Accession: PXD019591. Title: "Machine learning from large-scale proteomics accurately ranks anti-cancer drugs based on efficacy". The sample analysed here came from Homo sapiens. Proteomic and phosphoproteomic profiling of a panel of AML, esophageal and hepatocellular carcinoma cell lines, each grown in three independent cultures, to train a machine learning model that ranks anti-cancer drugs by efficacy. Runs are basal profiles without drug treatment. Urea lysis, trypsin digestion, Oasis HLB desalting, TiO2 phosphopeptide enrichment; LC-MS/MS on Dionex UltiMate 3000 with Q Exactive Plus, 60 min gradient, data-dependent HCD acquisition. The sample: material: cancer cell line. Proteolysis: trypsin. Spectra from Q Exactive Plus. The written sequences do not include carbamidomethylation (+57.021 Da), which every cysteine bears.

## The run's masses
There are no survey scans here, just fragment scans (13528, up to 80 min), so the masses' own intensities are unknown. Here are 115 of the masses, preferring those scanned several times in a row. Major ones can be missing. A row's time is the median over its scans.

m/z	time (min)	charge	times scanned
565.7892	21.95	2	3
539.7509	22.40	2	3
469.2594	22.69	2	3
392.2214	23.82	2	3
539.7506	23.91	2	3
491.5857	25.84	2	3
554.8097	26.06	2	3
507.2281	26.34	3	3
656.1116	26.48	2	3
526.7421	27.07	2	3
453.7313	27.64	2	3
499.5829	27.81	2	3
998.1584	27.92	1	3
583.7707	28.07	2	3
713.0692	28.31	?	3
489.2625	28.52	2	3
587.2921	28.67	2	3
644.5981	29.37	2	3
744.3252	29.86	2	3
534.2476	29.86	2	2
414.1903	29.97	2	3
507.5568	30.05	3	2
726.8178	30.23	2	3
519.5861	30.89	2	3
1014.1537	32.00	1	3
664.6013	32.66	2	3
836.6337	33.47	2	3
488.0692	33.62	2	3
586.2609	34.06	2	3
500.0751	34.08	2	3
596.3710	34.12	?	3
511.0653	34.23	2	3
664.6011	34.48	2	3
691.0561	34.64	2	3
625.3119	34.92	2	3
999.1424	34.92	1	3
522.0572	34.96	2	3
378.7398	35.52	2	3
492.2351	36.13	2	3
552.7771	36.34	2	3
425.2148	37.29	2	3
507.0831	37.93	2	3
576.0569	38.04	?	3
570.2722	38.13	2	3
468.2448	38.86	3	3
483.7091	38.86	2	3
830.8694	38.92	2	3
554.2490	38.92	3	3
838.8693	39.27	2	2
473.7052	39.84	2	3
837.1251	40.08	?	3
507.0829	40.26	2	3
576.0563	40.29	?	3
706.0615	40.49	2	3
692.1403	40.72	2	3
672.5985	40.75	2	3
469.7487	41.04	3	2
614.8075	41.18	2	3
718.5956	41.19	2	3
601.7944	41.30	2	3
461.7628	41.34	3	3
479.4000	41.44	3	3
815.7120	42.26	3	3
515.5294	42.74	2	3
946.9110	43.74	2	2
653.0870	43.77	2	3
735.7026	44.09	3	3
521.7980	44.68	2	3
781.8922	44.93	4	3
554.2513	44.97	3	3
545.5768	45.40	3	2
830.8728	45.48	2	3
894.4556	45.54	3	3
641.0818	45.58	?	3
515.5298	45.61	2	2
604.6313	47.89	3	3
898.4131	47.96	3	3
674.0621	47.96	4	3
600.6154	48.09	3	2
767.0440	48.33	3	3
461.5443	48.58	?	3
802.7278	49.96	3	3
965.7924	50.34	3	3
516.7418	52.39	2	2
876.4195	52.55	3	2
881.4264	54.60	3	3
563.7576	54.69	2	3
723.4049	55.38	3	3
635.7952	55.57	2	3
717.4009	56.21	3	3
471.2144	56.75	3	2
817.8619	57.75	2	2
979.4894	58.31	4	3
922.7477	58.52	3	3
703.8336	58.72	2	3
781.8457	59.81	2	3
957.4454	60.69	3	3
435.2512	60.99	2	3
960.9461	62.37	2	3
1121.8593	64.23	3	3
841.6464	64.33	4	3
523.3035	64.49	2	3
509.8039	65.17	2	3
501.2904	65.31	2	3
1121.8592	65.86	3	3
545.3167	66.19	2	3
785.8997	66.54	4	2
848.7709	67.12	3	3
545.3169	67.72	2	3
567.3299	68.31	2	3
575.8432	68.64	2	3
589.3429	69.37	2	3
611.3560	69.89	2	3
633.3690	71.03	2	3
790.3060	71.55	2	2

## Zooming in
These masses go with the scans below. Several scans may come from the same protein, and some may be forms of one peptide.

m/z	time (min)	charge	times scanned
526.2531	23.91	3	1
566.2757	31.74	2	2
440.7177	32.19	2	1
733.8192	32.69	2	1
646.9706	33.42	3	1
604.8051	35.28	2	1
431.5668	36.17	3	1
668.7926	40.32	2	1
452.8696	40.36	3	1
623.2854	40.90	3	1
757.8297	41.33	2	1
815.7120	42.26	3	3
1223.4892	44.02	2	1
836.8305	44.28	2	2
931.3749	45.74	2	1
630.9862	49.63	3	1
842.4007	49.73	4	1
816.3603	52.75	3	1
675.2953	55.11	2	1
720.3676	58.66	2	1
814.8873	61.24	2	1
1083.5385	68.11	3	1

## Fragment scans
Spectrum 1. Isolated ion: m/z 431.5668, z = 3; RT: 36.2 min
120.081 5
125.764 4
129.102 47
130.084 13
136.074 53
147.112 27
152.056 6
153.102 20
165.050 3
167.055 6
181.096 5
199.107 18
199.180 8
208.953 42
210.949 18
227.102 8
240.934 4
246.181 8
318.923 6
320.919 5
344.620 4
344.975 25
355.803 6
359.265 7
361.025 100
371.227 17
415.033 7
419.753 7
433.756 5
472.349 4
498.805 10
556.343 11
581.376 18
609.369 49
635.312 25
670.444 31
Call: TPES[+79.9663]KPTILVK, leaning / T[+79.9663]PESKPTILVK, doubtful
From: RRP15-like protein (RRP15, Q9Y3B9)
Matched peaks for the leading candidate: y1-18 = 129.102 | y1-17 = 130.084 | y1 = 147.112 | b2-18 = 181.096 | b2 = 199.107 | y2 = 246.181 | y3 = 359.265 | y4 = 472.349 | y9-98(2+) = 498.805 | y6 = 670.444

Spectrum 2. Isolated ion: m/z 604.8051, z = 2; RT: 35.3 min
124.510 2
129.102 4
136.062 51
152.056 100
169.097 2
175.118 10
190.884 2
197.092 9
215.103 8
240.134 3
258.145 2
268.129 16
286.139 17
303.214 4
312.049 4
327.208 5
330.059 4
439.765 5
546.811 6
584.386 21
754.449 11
Call: [+42.0106]-ATAATS[+79.9663]PALKR, confident
From: Conserved oligomeric Golgi complex subunit 1 (COG1, Q8WTW3)
Matched peaks: y1 = 175.118 | b2-18 = 197.092 | b2 = 215.103 | a3 = 258.145 | b3-18 = 268.129 | b3 = 286.139 | y2 = 303.214 | y6-98(2+) = 327.208 | y5 = 584.386 | y7-98 = 754.449

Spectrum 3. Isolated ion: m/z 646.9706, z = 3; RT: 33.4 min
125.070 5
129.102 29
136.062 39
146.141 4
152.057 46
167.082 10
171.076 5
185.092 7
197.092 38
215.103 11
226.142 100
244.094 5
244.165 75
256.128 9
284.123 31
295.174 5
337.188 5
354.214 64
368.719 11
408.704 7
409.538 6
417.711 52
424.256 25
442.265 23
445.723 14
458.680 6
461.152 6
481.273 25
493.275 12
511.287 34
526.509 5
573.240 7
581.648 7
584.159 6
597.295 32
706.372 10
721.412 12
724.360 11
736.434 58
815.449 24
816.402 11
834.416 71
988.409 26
Call: [+42.0106]-ATS[+79.9663]PQKSPSVPKS[+79.9663]PTPK, tentative / [+42.0106]-ATSPQKS[+79.9663]PSVPKS[+79.9663]PTPK, tentative
From: Alpha-parvin (PARVA, Q9NVD7), if the peptide is right
Matched peaks for the leading candidate: y1-18 = 129.102 | internal SP-18 = 167.082 | internal SP = 185.092 | b2-18 = 197.092 | b2 = 215.103 | y2 = 244.165 | b3-98 = 284.123 | internal PQK = 354.214 | y7-98(2+) = 368.719 | y7-18(2+) = 408.704 | y7(2+) = 417.711 | y4-18 = 424.256 | y4 = 442.265 | y5-98 = 511.287 | b7-98 = 724.360 | y7-98 = 736.434 | y7-18 = 816.402 | y7 = 834.416 | b9-18 = 988.409

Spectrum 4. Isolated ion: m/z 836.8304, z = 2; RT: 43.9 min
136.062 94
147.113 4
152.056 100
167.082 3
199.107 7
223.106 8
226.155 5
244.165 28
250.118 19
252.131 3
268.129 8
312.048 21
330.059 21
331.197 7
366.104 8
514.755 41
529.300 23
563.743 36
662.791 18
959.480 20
Call: YSPTS[+79.9663]PTYS[+79.9663]PTSPK, leaning / YSPTS[+79.9663]PT[+79.9663]YSPTSPK, doubtful / YSPT[+79.9663]SPTYS[+79.9663]PTSPK, doubtful
From: DNA-directed RNA polymerase II subunit RPB1 (POLR2A, P24928)
Matched peaks for the leading candidate: y1 = 147.113 | a2 = 223.106 | y2-18 = 226.155 | y2 = 244.165 | y3 = 331.197 | internal PTS[+79.9663] = 366.104 | y5 = 529.300 | y10-98(2+) = 563.743 | y12-98(2+) = 662.791 | y9-98 = 959.480

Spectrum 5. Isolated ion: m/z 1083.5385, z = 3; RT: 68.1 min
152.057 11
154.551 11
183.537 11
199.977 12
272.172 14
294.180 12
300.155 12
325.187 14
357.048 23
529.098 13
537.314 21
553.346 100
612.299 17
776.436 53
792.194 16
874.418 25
Call: AEVSPQVPPVSLVSGGLSPAMDGQAPGS[+79.9663]PPALR, tentative
From: Ubiquitin carboxyl-terminal hydrolase 43 (USP43, Q70EL4), if the peptide is right
Matched peaks: internal VPP = 294.180 | b3 = 300.155 | internal PQV = 325.187 | y5 = 553.346 | b6 = 612.299 | y8-98 = 776.436 | y8 = 874.418

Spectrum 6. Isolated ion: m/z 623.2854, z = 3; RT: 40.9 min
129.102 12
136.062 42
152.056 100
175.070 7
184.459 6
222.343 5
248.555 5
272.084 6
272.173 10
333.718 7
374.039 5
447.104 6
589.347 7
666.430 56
Call: DSSSTDS[+79.9663]ANEKPALIPR, doubtful / DSS[+79.9663]STDSANEKPALIPR, doubtful / DS[+79.9663]SSTDSANEKPALIPR, doubtful / DSSS[+79.9663]TDSANEKPALIPR, doubtful
From: SPATS2-like protein (SPATS2L, Q9NUQ6), if the peptide is right
Matched peaks for the leading candidate: a2 = 175.070 | b3-18 = 272.084 | y2 = 272.173 | y6(2+) = 333.718 | y11-98(2+) = 589.347 | y6 = 666.430

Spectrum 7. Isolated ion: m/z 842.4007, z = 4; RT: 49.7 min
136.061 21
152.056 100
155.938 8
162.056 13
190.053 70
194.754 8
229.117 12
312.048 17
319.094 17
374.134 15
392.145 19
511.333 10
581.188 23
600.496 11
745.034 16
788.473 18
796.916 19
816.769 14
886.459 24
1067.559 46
Call: [+42.0106]-M[+15.9949]EFDLGAALEPTSQKPGVGAGHGGDPKLS[+79.9663]PHK, tentative
From: Immortalization up-regulated protein (IMUP, Q9GZP8), if the peptide is right
Matched peaks: a1 = 162.056 | b1 = 190.053 | internal DL = 229.117 | b2 = 319.094 | internal EFD-18 = 374.134 | internal EFD = 392.145 | b4 = 581.188 | y7-98 = 788.473 | y17-98(2+) = 796.916 | y7 = 886.459 | y22-98(2+) = 1067.559

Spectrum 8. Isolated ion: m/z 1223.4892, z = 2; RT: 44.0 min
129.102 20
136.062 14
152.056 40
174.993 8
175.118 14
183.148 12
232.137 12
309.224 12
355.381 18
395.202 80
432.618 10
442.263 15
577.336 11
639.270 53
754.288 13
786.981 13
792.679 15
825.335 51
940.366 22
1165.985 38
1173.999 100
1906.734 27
Call: KVVDYSQFQES[+79.9663]DDADEDYGR, leaning / KVVDYS[+79.9663]QFQESDDADEDYGR, doubtful
From: Nuclear ubiquitous casein and cyclin-dependent kinase substrate 1 (NUCKS1, Q9H1E3)
Matched peaks for the leading candidate: y1 = 175.118 | y2 = 232.137 | b3-18 = 309.224 | y3 = 395.202 | b4 = 442.263 | y5 = 639.270 | y6 = 754.288 | y7 = 825.335 | y8 = 940.366 | y16-98 = 1906.734

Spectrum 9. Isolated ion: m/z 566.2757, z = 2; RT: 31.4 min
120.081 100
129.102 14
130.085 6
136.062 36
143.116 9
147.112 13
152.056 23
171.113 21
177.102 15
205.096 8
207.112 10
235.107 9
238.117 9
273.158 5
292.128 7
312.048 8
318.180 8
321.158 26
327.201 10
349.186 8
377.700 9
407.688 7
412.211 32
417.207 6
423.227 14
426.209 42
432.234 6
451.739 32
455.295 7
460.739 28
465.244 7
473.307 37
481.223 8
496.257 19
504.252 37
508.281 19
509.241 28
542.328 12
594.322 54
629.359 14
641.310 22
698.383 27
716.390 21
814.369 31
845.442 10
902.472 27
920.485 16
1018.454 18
Call: LGFSSS[+79.9663]PTKK, confident
From: Protein AHNAK2 (AHNAK2, Q8IVF2)
Matched peaks: Imm-F = 120.081 | y1-18 = 129.102 | y1-17 = 130.085 | a2 = 143.116 | y1 = 147.112 | b2 = 171.113 | internal GFS = 292.128 | b3 = 318.180 | internal PTK = 327.201 | y7(2+) = 407.688 | y8-98(2+) = 432.234 | y4-18 = 455.295 | y9-98(2+) = 460.739 | y4 = 473.307 | y8(2+) = 481.223 | y5-98 = 542.328 | y6-98 = 629.359 | y7-98 = 716.390 | y7 = 814.369 | y9-98 = 920.485 | y9 = 1018.454

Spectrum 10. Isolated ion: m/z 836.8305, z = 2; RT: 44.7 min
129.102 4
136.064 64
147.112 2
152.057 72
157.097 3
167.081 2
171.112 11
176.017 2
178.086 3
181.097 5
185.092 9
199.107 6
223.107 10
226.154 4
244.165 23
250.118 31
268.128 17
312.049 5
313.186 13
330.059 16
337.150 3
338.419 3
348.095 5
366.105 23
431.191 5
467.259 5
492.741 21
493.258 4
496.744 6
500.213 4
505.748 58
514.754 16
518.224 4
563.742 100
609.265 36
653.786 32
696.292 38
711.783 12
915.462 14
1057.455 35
Call: YSPTS[+79.9663]PTYSPTS[+79.9663]PK, leaning / YSPT[+79.9663]SPTYSPTS[+79.9663]PK, doubtful
From: DNA-directed RNA polymerase II subunit RPB1 (POLR2A, P24928)
Matched peaks for the leading candidate: y1-18 = 129.102 | y1 = 147.112 | a2 = 223.107 | y2-18 = 226.154 | y2 = 244.165 | y3-98 = 313.186 | internal PTS[+79.9663]-18 = 348.095 | internal PTS[+79.9663] = 366.105 | b4-18 = 431.191 | b5-98 = 518.224 | y10-98(2+) = 563.742 | y5 = 609.265 | y6 = 696.292 | y12(2+) = 711.783 | y9 = 1057.455

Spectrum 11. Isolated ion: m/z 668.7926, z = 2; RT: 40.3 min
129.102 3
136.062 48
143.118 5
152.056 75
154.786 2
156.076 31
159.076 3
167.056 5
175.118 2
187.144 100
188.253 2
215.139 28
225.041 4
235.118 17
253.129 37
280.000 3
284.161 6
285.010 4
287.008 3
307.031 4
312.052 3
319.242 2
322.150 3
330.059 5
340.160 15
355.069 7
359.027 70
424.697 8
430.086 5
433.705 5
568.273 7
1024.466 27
Call: TLSAS[+79.9663]TQDLSPH, leaning / TLSAST[+79.9663]QDLSPH, doubtful / TLS[+79.9663]ASTQDLSPH, doubtful
From: Kinesin light chain 3 (KLC3, Q6P597)
Matched peaks for the leading candidate: y1 = 156.076 | internal SA = 159.076 | a2 = 187.144 | b2 = 215.139 | y2-18 = 235.118 | y2 = 253.129 | b3-18 = 284.161 | y3-18 = 322.150 | y3 = 340.160 | y8-98(2+) = 433.705 | y5 = 568.273 | y10-98 = 1024.466

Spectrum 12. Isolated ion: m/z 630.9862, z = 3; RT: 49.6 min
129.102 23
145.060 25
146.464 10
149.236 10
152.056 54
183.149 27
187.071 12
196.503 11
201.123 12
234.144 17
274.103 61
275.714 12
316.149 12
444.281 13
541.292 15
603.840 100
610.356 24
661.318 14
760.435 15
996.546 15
Call: SGEISLPIKEEPS[+79.9663]PISK, fairly confident
From: Myocardin-related transcription factor B (MRTFB, Q9ULH7)
Matched peaks: y1-18 = 129.102 | b2 = 145.060 | internal GE = 187.071 | internal IS = 201.123 | y2 = 234.144 | b3 = 274.103 | y4 = 444.281 | y11-98(2+) = 603.840 | y6-98 = 610.356 | y14-98(2+) = 760.435 | y9-98 = 996.546

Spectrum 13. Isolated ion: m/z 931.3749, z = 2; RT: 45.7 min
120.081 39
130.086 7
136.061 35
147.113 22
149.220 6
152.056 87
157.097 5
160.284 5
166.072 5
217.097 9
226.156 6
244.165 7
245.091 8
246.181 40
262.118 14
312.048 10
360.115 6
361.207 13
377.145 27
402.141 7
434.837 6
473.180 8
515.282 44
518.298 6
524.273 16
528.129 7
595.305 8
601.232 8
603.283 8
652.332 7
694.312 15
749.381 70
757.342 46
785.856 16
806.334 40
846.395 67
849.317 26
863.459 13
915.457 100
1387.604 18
Call: FNDPSGCAPS[+79.9663]PGAYDVK, confident
From: Hyaluronan mediated motility receptor (HMMR, O75330)
Matched peaks: Imm-F = 120.081 | y1-17 = 130.086 | y1 = 147.113 | b2-17 = 245.091 | y2 = 246.181 | b2 = 262.118 | b3-17 = 360.115 | y3 = 361.207 | b3 = 377.145 | internal PSGC = 402.141 | internal PSGCA = 473.180 | y4 = 524.273 | y5 = 595.305 | y6 = 652.332 | y14-98(2+) = 694.312 | y7 = 749.381 | b8 = 849.317 | y9-98 = 915.457

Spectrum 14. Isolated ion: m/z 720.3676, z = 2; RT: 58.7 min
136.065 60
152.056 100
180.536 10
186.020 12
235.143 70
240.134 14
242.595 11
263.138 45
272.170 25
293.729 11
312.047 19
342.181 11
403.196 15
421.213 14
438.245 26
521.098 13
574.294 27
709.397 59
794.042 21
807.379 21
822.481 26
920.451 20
Call: YVASVLGLTPS[+79.9663]PR, fairly confident
From: RANBP2-like and GRIP domain-containing protein 5/6 (RGPD5, Q99666) (or a close relative)
Matched peaks: a2 = 235.143 | b2 = 263.138 | y2 = 272.170 | b4-18 = 403.196 | b4 = 421.213 | y4-98 = 438.245 | y7-98 = 709.397 | y7 = 807.379 | y8-98 = 822.481 | y8 = 920.451

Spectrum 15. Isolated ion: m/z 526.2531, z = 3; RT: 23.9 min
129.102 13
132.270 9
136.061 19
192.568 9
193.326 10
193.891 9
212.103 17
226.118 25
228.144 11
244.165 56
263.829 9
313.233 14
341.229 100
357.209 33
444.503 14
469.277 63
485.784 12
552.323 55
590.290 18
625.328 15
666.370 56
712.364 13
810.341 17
Call: RALPNNTSSS[+79.9663]PQPK, leaning / RALPNNTSS[+79.9663]SPQPK, doubtful
From: Cellular tumor antigen p53 (TP53, P04637)
Matched peaks for the leading candidate: y1-18 = 129.102 | internal PN = 212.103 | internal PQ = 226.118 | b2 = 228.144 | y2 = 244.165 | a3 = 313.233 | b3 = 341.229 | y4 = 469.277 | b5 = 552.323 | y6-98 = 625.328 | b6 = 666.370 | y7-98 = 712.364 | y7 = 810.341

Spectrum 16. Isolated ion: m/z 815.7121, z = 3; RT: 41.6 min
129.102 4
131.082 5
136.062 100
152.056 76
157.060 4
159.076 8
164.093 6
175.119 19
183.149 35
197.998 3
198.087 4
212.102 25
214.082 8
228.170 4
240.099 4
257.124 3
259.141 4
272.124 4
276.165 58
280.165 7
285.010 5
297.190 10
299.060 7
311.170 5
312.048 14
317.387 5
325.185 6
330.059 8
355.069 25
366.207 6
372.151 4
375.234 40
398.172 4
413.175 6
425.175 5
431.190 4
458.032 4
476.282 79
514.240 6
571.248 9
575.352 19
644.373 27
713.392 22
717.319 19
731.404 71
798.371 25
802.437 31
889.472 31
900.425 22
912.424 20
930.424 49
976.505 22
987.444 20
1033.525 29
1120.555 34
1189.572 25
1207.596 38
Call: ASASGSGAQVGGPISSGSSASS[+79.9663]VTVTR, fairly confident
From: Prelamin-A/C (LMNA, P02545)
Matched peaks: a2 = 131.082 | b2 = 159.076 | y1 = 175.119 | b3-18 = 212.102 | internal GAQ = 257.124 | y2-17 = 259.141 | y2 = 276.165 | internal VGGP = 311.170 | internal GGPI = 325.185 | y7-98(2+) = 366.207 | y3 = 375.234 | y4 = 476.282 | b8-18 = 571.248 | y5 = 575.352 | y6-98 = 644.373 | b9 = 717.319 | y7-98 = 731.404 | b10-18 = 798.371 | y8-98 = 802.437 | y9-98 = 889.472 | y8 = 900.425 | b12-18 = 912.424 | b12 = 930.424 | y10-98 = 976.505 | y9 = 987.444 | y11-98 = 1033.525 | y12-98 = 1120.555 | y13-98 = 1207.596

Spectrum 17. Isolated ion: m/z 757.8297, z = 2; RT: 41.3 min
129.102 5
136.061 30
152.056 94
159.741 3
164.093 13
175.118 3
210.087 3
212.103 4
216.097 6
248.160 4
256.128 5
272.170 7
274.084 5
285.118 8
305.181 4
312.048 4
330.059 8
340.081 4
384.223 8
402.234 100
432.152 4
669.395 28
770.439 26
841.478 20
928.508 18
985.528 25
Call: TNS[+79.9663]M[+15.9949]GSATGPLPGTK, fairly confident
From: Zinc finger protein 609 (ZNF609, O15014)
Matched peaks: y1-18 = 129.102 | b2 = 216.097 | y2 = 248.160 | internal TGP = 256.128 | b3-98 = 285.118 | y3 = 305.181 | y4-18 = 384.223 | y4 = 402.234 | b4-98 = 432.152 | y7 = 669.395 | y8 = 770.439 | y9 = 841.478 | y10 = 928.508 | y11 = 985.528

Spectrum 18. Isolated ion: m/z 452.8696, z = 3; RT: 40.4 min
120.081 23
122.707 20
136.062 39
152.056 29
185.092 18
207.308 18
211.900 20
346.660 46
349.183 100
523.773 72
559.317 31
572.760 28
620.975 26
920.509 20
Call: DPFRDS[+79.9663]PLSSR, fairly confident
From: Heat shock protein beta-8 (HSPB8, Q9UJY1)
Matched peaks: Imm-F = 120.081 | a2 = 185.092 | y3 = 349.183 | y9-98(2+) = 523.773 | y5 = 559.317 | y9(2+) = 572.760

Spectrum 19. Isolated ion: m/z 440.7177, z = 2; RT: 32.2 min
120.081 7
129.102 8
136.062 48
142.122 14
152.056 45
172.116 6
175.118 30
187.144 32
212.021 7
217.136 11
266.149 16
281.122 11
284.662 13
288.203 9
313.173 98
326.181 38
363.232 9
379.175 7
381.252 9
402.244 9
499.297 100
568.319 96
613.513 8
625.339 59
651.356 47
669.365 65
Call: ITS[+79.9663]PNIR, confident
From: Transcription factor 20 (TCF20, Q9UGU0)
Matched peaks: y1 = 175.118 | a2 = 187.144 | y5-98(2+) = 284.662 | y2 = 288.203 | y3 = 402.244 | y4 = 499.297 | y5-98 = 568.319 | y6-98 = 669.365

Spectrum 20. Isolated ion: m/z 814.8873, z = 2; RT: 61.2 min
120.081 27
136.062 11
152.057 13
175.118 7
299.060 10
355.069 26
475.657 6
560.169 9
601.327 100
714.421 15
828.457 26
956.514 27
Call: SAFS[+79.9663]SLQNIPESLR, tentative / SAFSS[+79.9663]LQNIPESLR, doubtful / S[+79.9663]AFSSLQNIPESLR, doubtful
From: Protein Shroom3 (SHROOM3, Q8TF72)
Matched peaks for the leading candidate: Imm-F = 120.081 | y1 = 175.118 | b5 = 560.169 | y5 = 601.327 | y6 = 714.421 | y7 = 828.457 | y8 = 956.514

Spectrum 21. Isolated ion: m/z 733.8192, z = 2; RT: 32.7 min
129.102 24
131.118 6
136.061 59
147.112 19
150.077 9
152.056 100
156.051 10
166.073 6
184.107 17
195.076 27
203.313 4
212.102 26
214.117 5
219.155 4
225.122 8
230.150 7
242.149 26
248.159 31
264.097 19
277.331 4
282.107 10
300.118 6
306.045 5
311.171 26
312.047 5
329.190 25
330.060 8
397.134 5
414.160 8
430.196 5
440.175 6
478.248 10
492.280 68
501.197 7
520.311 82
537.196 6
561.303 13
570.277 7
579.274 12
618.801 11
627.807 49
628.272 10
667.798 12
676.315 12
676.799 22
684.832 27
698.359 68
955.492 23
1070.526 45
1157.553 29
Call: NPSDSAVHS[+79.9663]PFTK, confident
From: Ubiquitin-associated protein 2-like (UBAP2L, Q14157)
Matched peaks: y1-18 = 129.102 | y1 = 147.112 | a2 = 184.107 | b2-17 = 195.076 | b2 = 212.102 | y2-18 = 230.150 | y2 = 248.159 | b3-17 = 282.107 | internal PSD = 300.118 | b4-17 = 397.134 | b4 = 414.160 | y9-98(2+) = 478.248 | y4 = 492.280 | b5 = 501.197 | y5-98 = 561.303 | y11-98(2+) = 579.274 | y12-98(2+) = 627.807 | y11(2+) = 628.272 | y12-18(2+) = 667.798 | y12(2+) = 676.799 | precursor-98(2+) = 684.832 | y6-98 = 698.359 | y9-98 = 955.492 | y10-98 = 1070.526 | y11-98 = 1157.553

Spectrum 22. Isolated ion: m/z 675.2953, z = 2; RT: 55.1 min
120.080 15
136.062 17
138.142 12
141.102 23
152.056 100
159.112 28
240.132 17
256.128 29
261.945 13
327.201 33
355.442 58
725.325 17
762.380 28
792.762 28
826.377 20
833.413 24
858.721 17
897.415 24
Call: S[+79.9663]VSVATGLNM[+15.9949]M[+15.9949]K, tentative / SVS[+79.9663]VATGLNM[+15.9949]M[+15.9949]K, doubtful
From: BAR/IMD domain-containing adapter protein 2-like 1 (BAIAP2L1, Q9UHR4)
Matched peaks for the leading candidate: b3-98 = 256.128 | y6 = 725.325 | y7-64 = 762.380 | y7 = 826.377 | y8-64 = 833.413 | y8 = 897.415

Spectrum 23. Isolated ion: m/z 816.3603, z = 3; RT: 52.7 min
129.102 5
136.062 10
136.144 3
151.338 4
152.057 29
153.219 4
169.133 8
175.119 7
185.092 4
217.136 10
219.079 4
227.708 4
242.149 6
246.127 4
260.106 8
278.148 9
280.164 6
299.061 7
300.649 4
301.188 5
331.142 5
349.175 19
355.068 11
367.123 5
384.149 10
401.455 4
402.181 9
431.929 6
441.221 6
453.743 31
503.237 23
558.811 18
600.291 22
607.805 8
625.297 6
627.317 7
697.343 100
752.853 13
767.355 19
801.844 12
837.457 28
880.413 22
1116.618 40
Call: AMQCIQIPNGDLQNS[+79.9663]PPPACR, fairly confident
From: StAR-related lipid transfer protein 13 (STARD13, Q9Y3M8)
Matched peaks: y1 = 175.119 | internal IQ = 242.149 | internal MQ = 260.106 | y5(2+) = 300.649 | b3 = 331.142 | y6(2+) = 349.175 | internal PNGD = 384.149 | internal QCI = 402.181 | y4 = 503.237 | y5 = 600.291 | internal PNGDLQ = 625.297 | y6 = 697.343 | y14-98(2+) = 752.853 | y14(2+) = 801.844 | y8-98 = 880.413

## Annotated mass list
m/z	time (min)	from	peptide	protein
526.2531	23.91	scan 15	RALPNNTSSS[+79.9663]PQPK (site uncertain)	TP53
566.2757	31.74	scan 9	LGFSSS[+79.9663]PTKK	AHNAK2
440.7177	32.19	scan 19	ITS[+79.9663]PNIR	TCF20
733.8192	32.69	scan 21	NPSDSAVHS[+79.9663]PFTK	UBAP2L
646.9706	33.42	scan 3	[+42.0106]-ATS[+79.9663]PQKSPSVPKS[+79.9663]PTPK (only a guess)	PARVA, if the peptide is right
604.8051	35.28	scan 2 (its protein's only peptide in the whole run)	[+42.0106]-ATAATS[+79.9663]PALKR	COG1 (rests on one peptide)
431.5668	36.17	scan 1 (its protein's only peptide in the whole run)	TPES[+79.9663]KPTILVK (site uncertain)	RRP15 (rests on one peptide)
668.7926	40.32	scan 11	TLSAS[+79.9663]TQDLSPH (site uncertain)	KLC3
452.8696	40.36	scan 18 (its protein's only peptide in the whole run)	DPFRDS[+79.9663]PLSSR	HSPB8 (rests on one peptide)
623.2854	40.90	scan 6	DSSSTDS[+79.9663]ANEKPALIPR (only a guess)	SPATS2L, if the peptide is right
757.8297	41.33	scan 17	TNS[+79.9663]M[+15.9949]GSATGPLPGTK	ZNF609
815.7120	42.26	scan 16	ASASGSGAQVGGPISSGSSASS[+79.9663]VTVTR	LMNA
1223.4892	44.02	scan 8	KVVDYSQFQES[+79.9663]DDADEDYGR (site uncertain)	NUCKS1
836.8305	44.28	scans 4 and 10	YSPTS[+79.9663]PTYSPTS[+79.9663]PK (site uncertain)	POLR2A
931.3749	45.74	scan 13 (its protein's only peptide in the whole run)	FNDPSGCAPS[+79.9663]PGAYDVK	HMMR (rests on one peptide)
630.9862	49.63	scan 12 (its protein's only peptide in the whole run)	SGEISLPIKEEPS[+79.9663]PISK	MRTFB (rests on one peptide)
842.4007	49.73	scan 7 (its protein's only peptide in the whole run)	[+42.0106]-M[+15.9949]EFDLGAALEPTSQKPGVGAGHGGDPKLS[+79.9663]PHK (uncertain)	IMUP, if the peptide is right (rests on one peptide)
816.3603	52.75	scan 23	AMQCIQIPNGDLQNS[+79.9663]PPPACR	STARD13
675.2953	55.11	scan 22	S[+79.9663]VSVATGLNM[+15.9949]M[+15.9949]K (site uncertain)	BAIAP2L1
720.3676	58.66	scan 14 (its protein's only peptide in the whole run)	YVASVLGLTPS[+79.9663]PR	RGPD5 (or a close relative) (rests on one peptide)
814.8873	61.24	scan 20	SAFS[+79.9663]SLQNIPESLR (site uncertain)	SHROOM3
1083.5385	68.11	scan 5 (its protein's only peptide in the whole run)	AEVSPQVPPVSLVSGGLSPAMDGQAPGS[+79.9663]PPALR (uncertain)	USP43, if the peptide is right (rests on one peptide)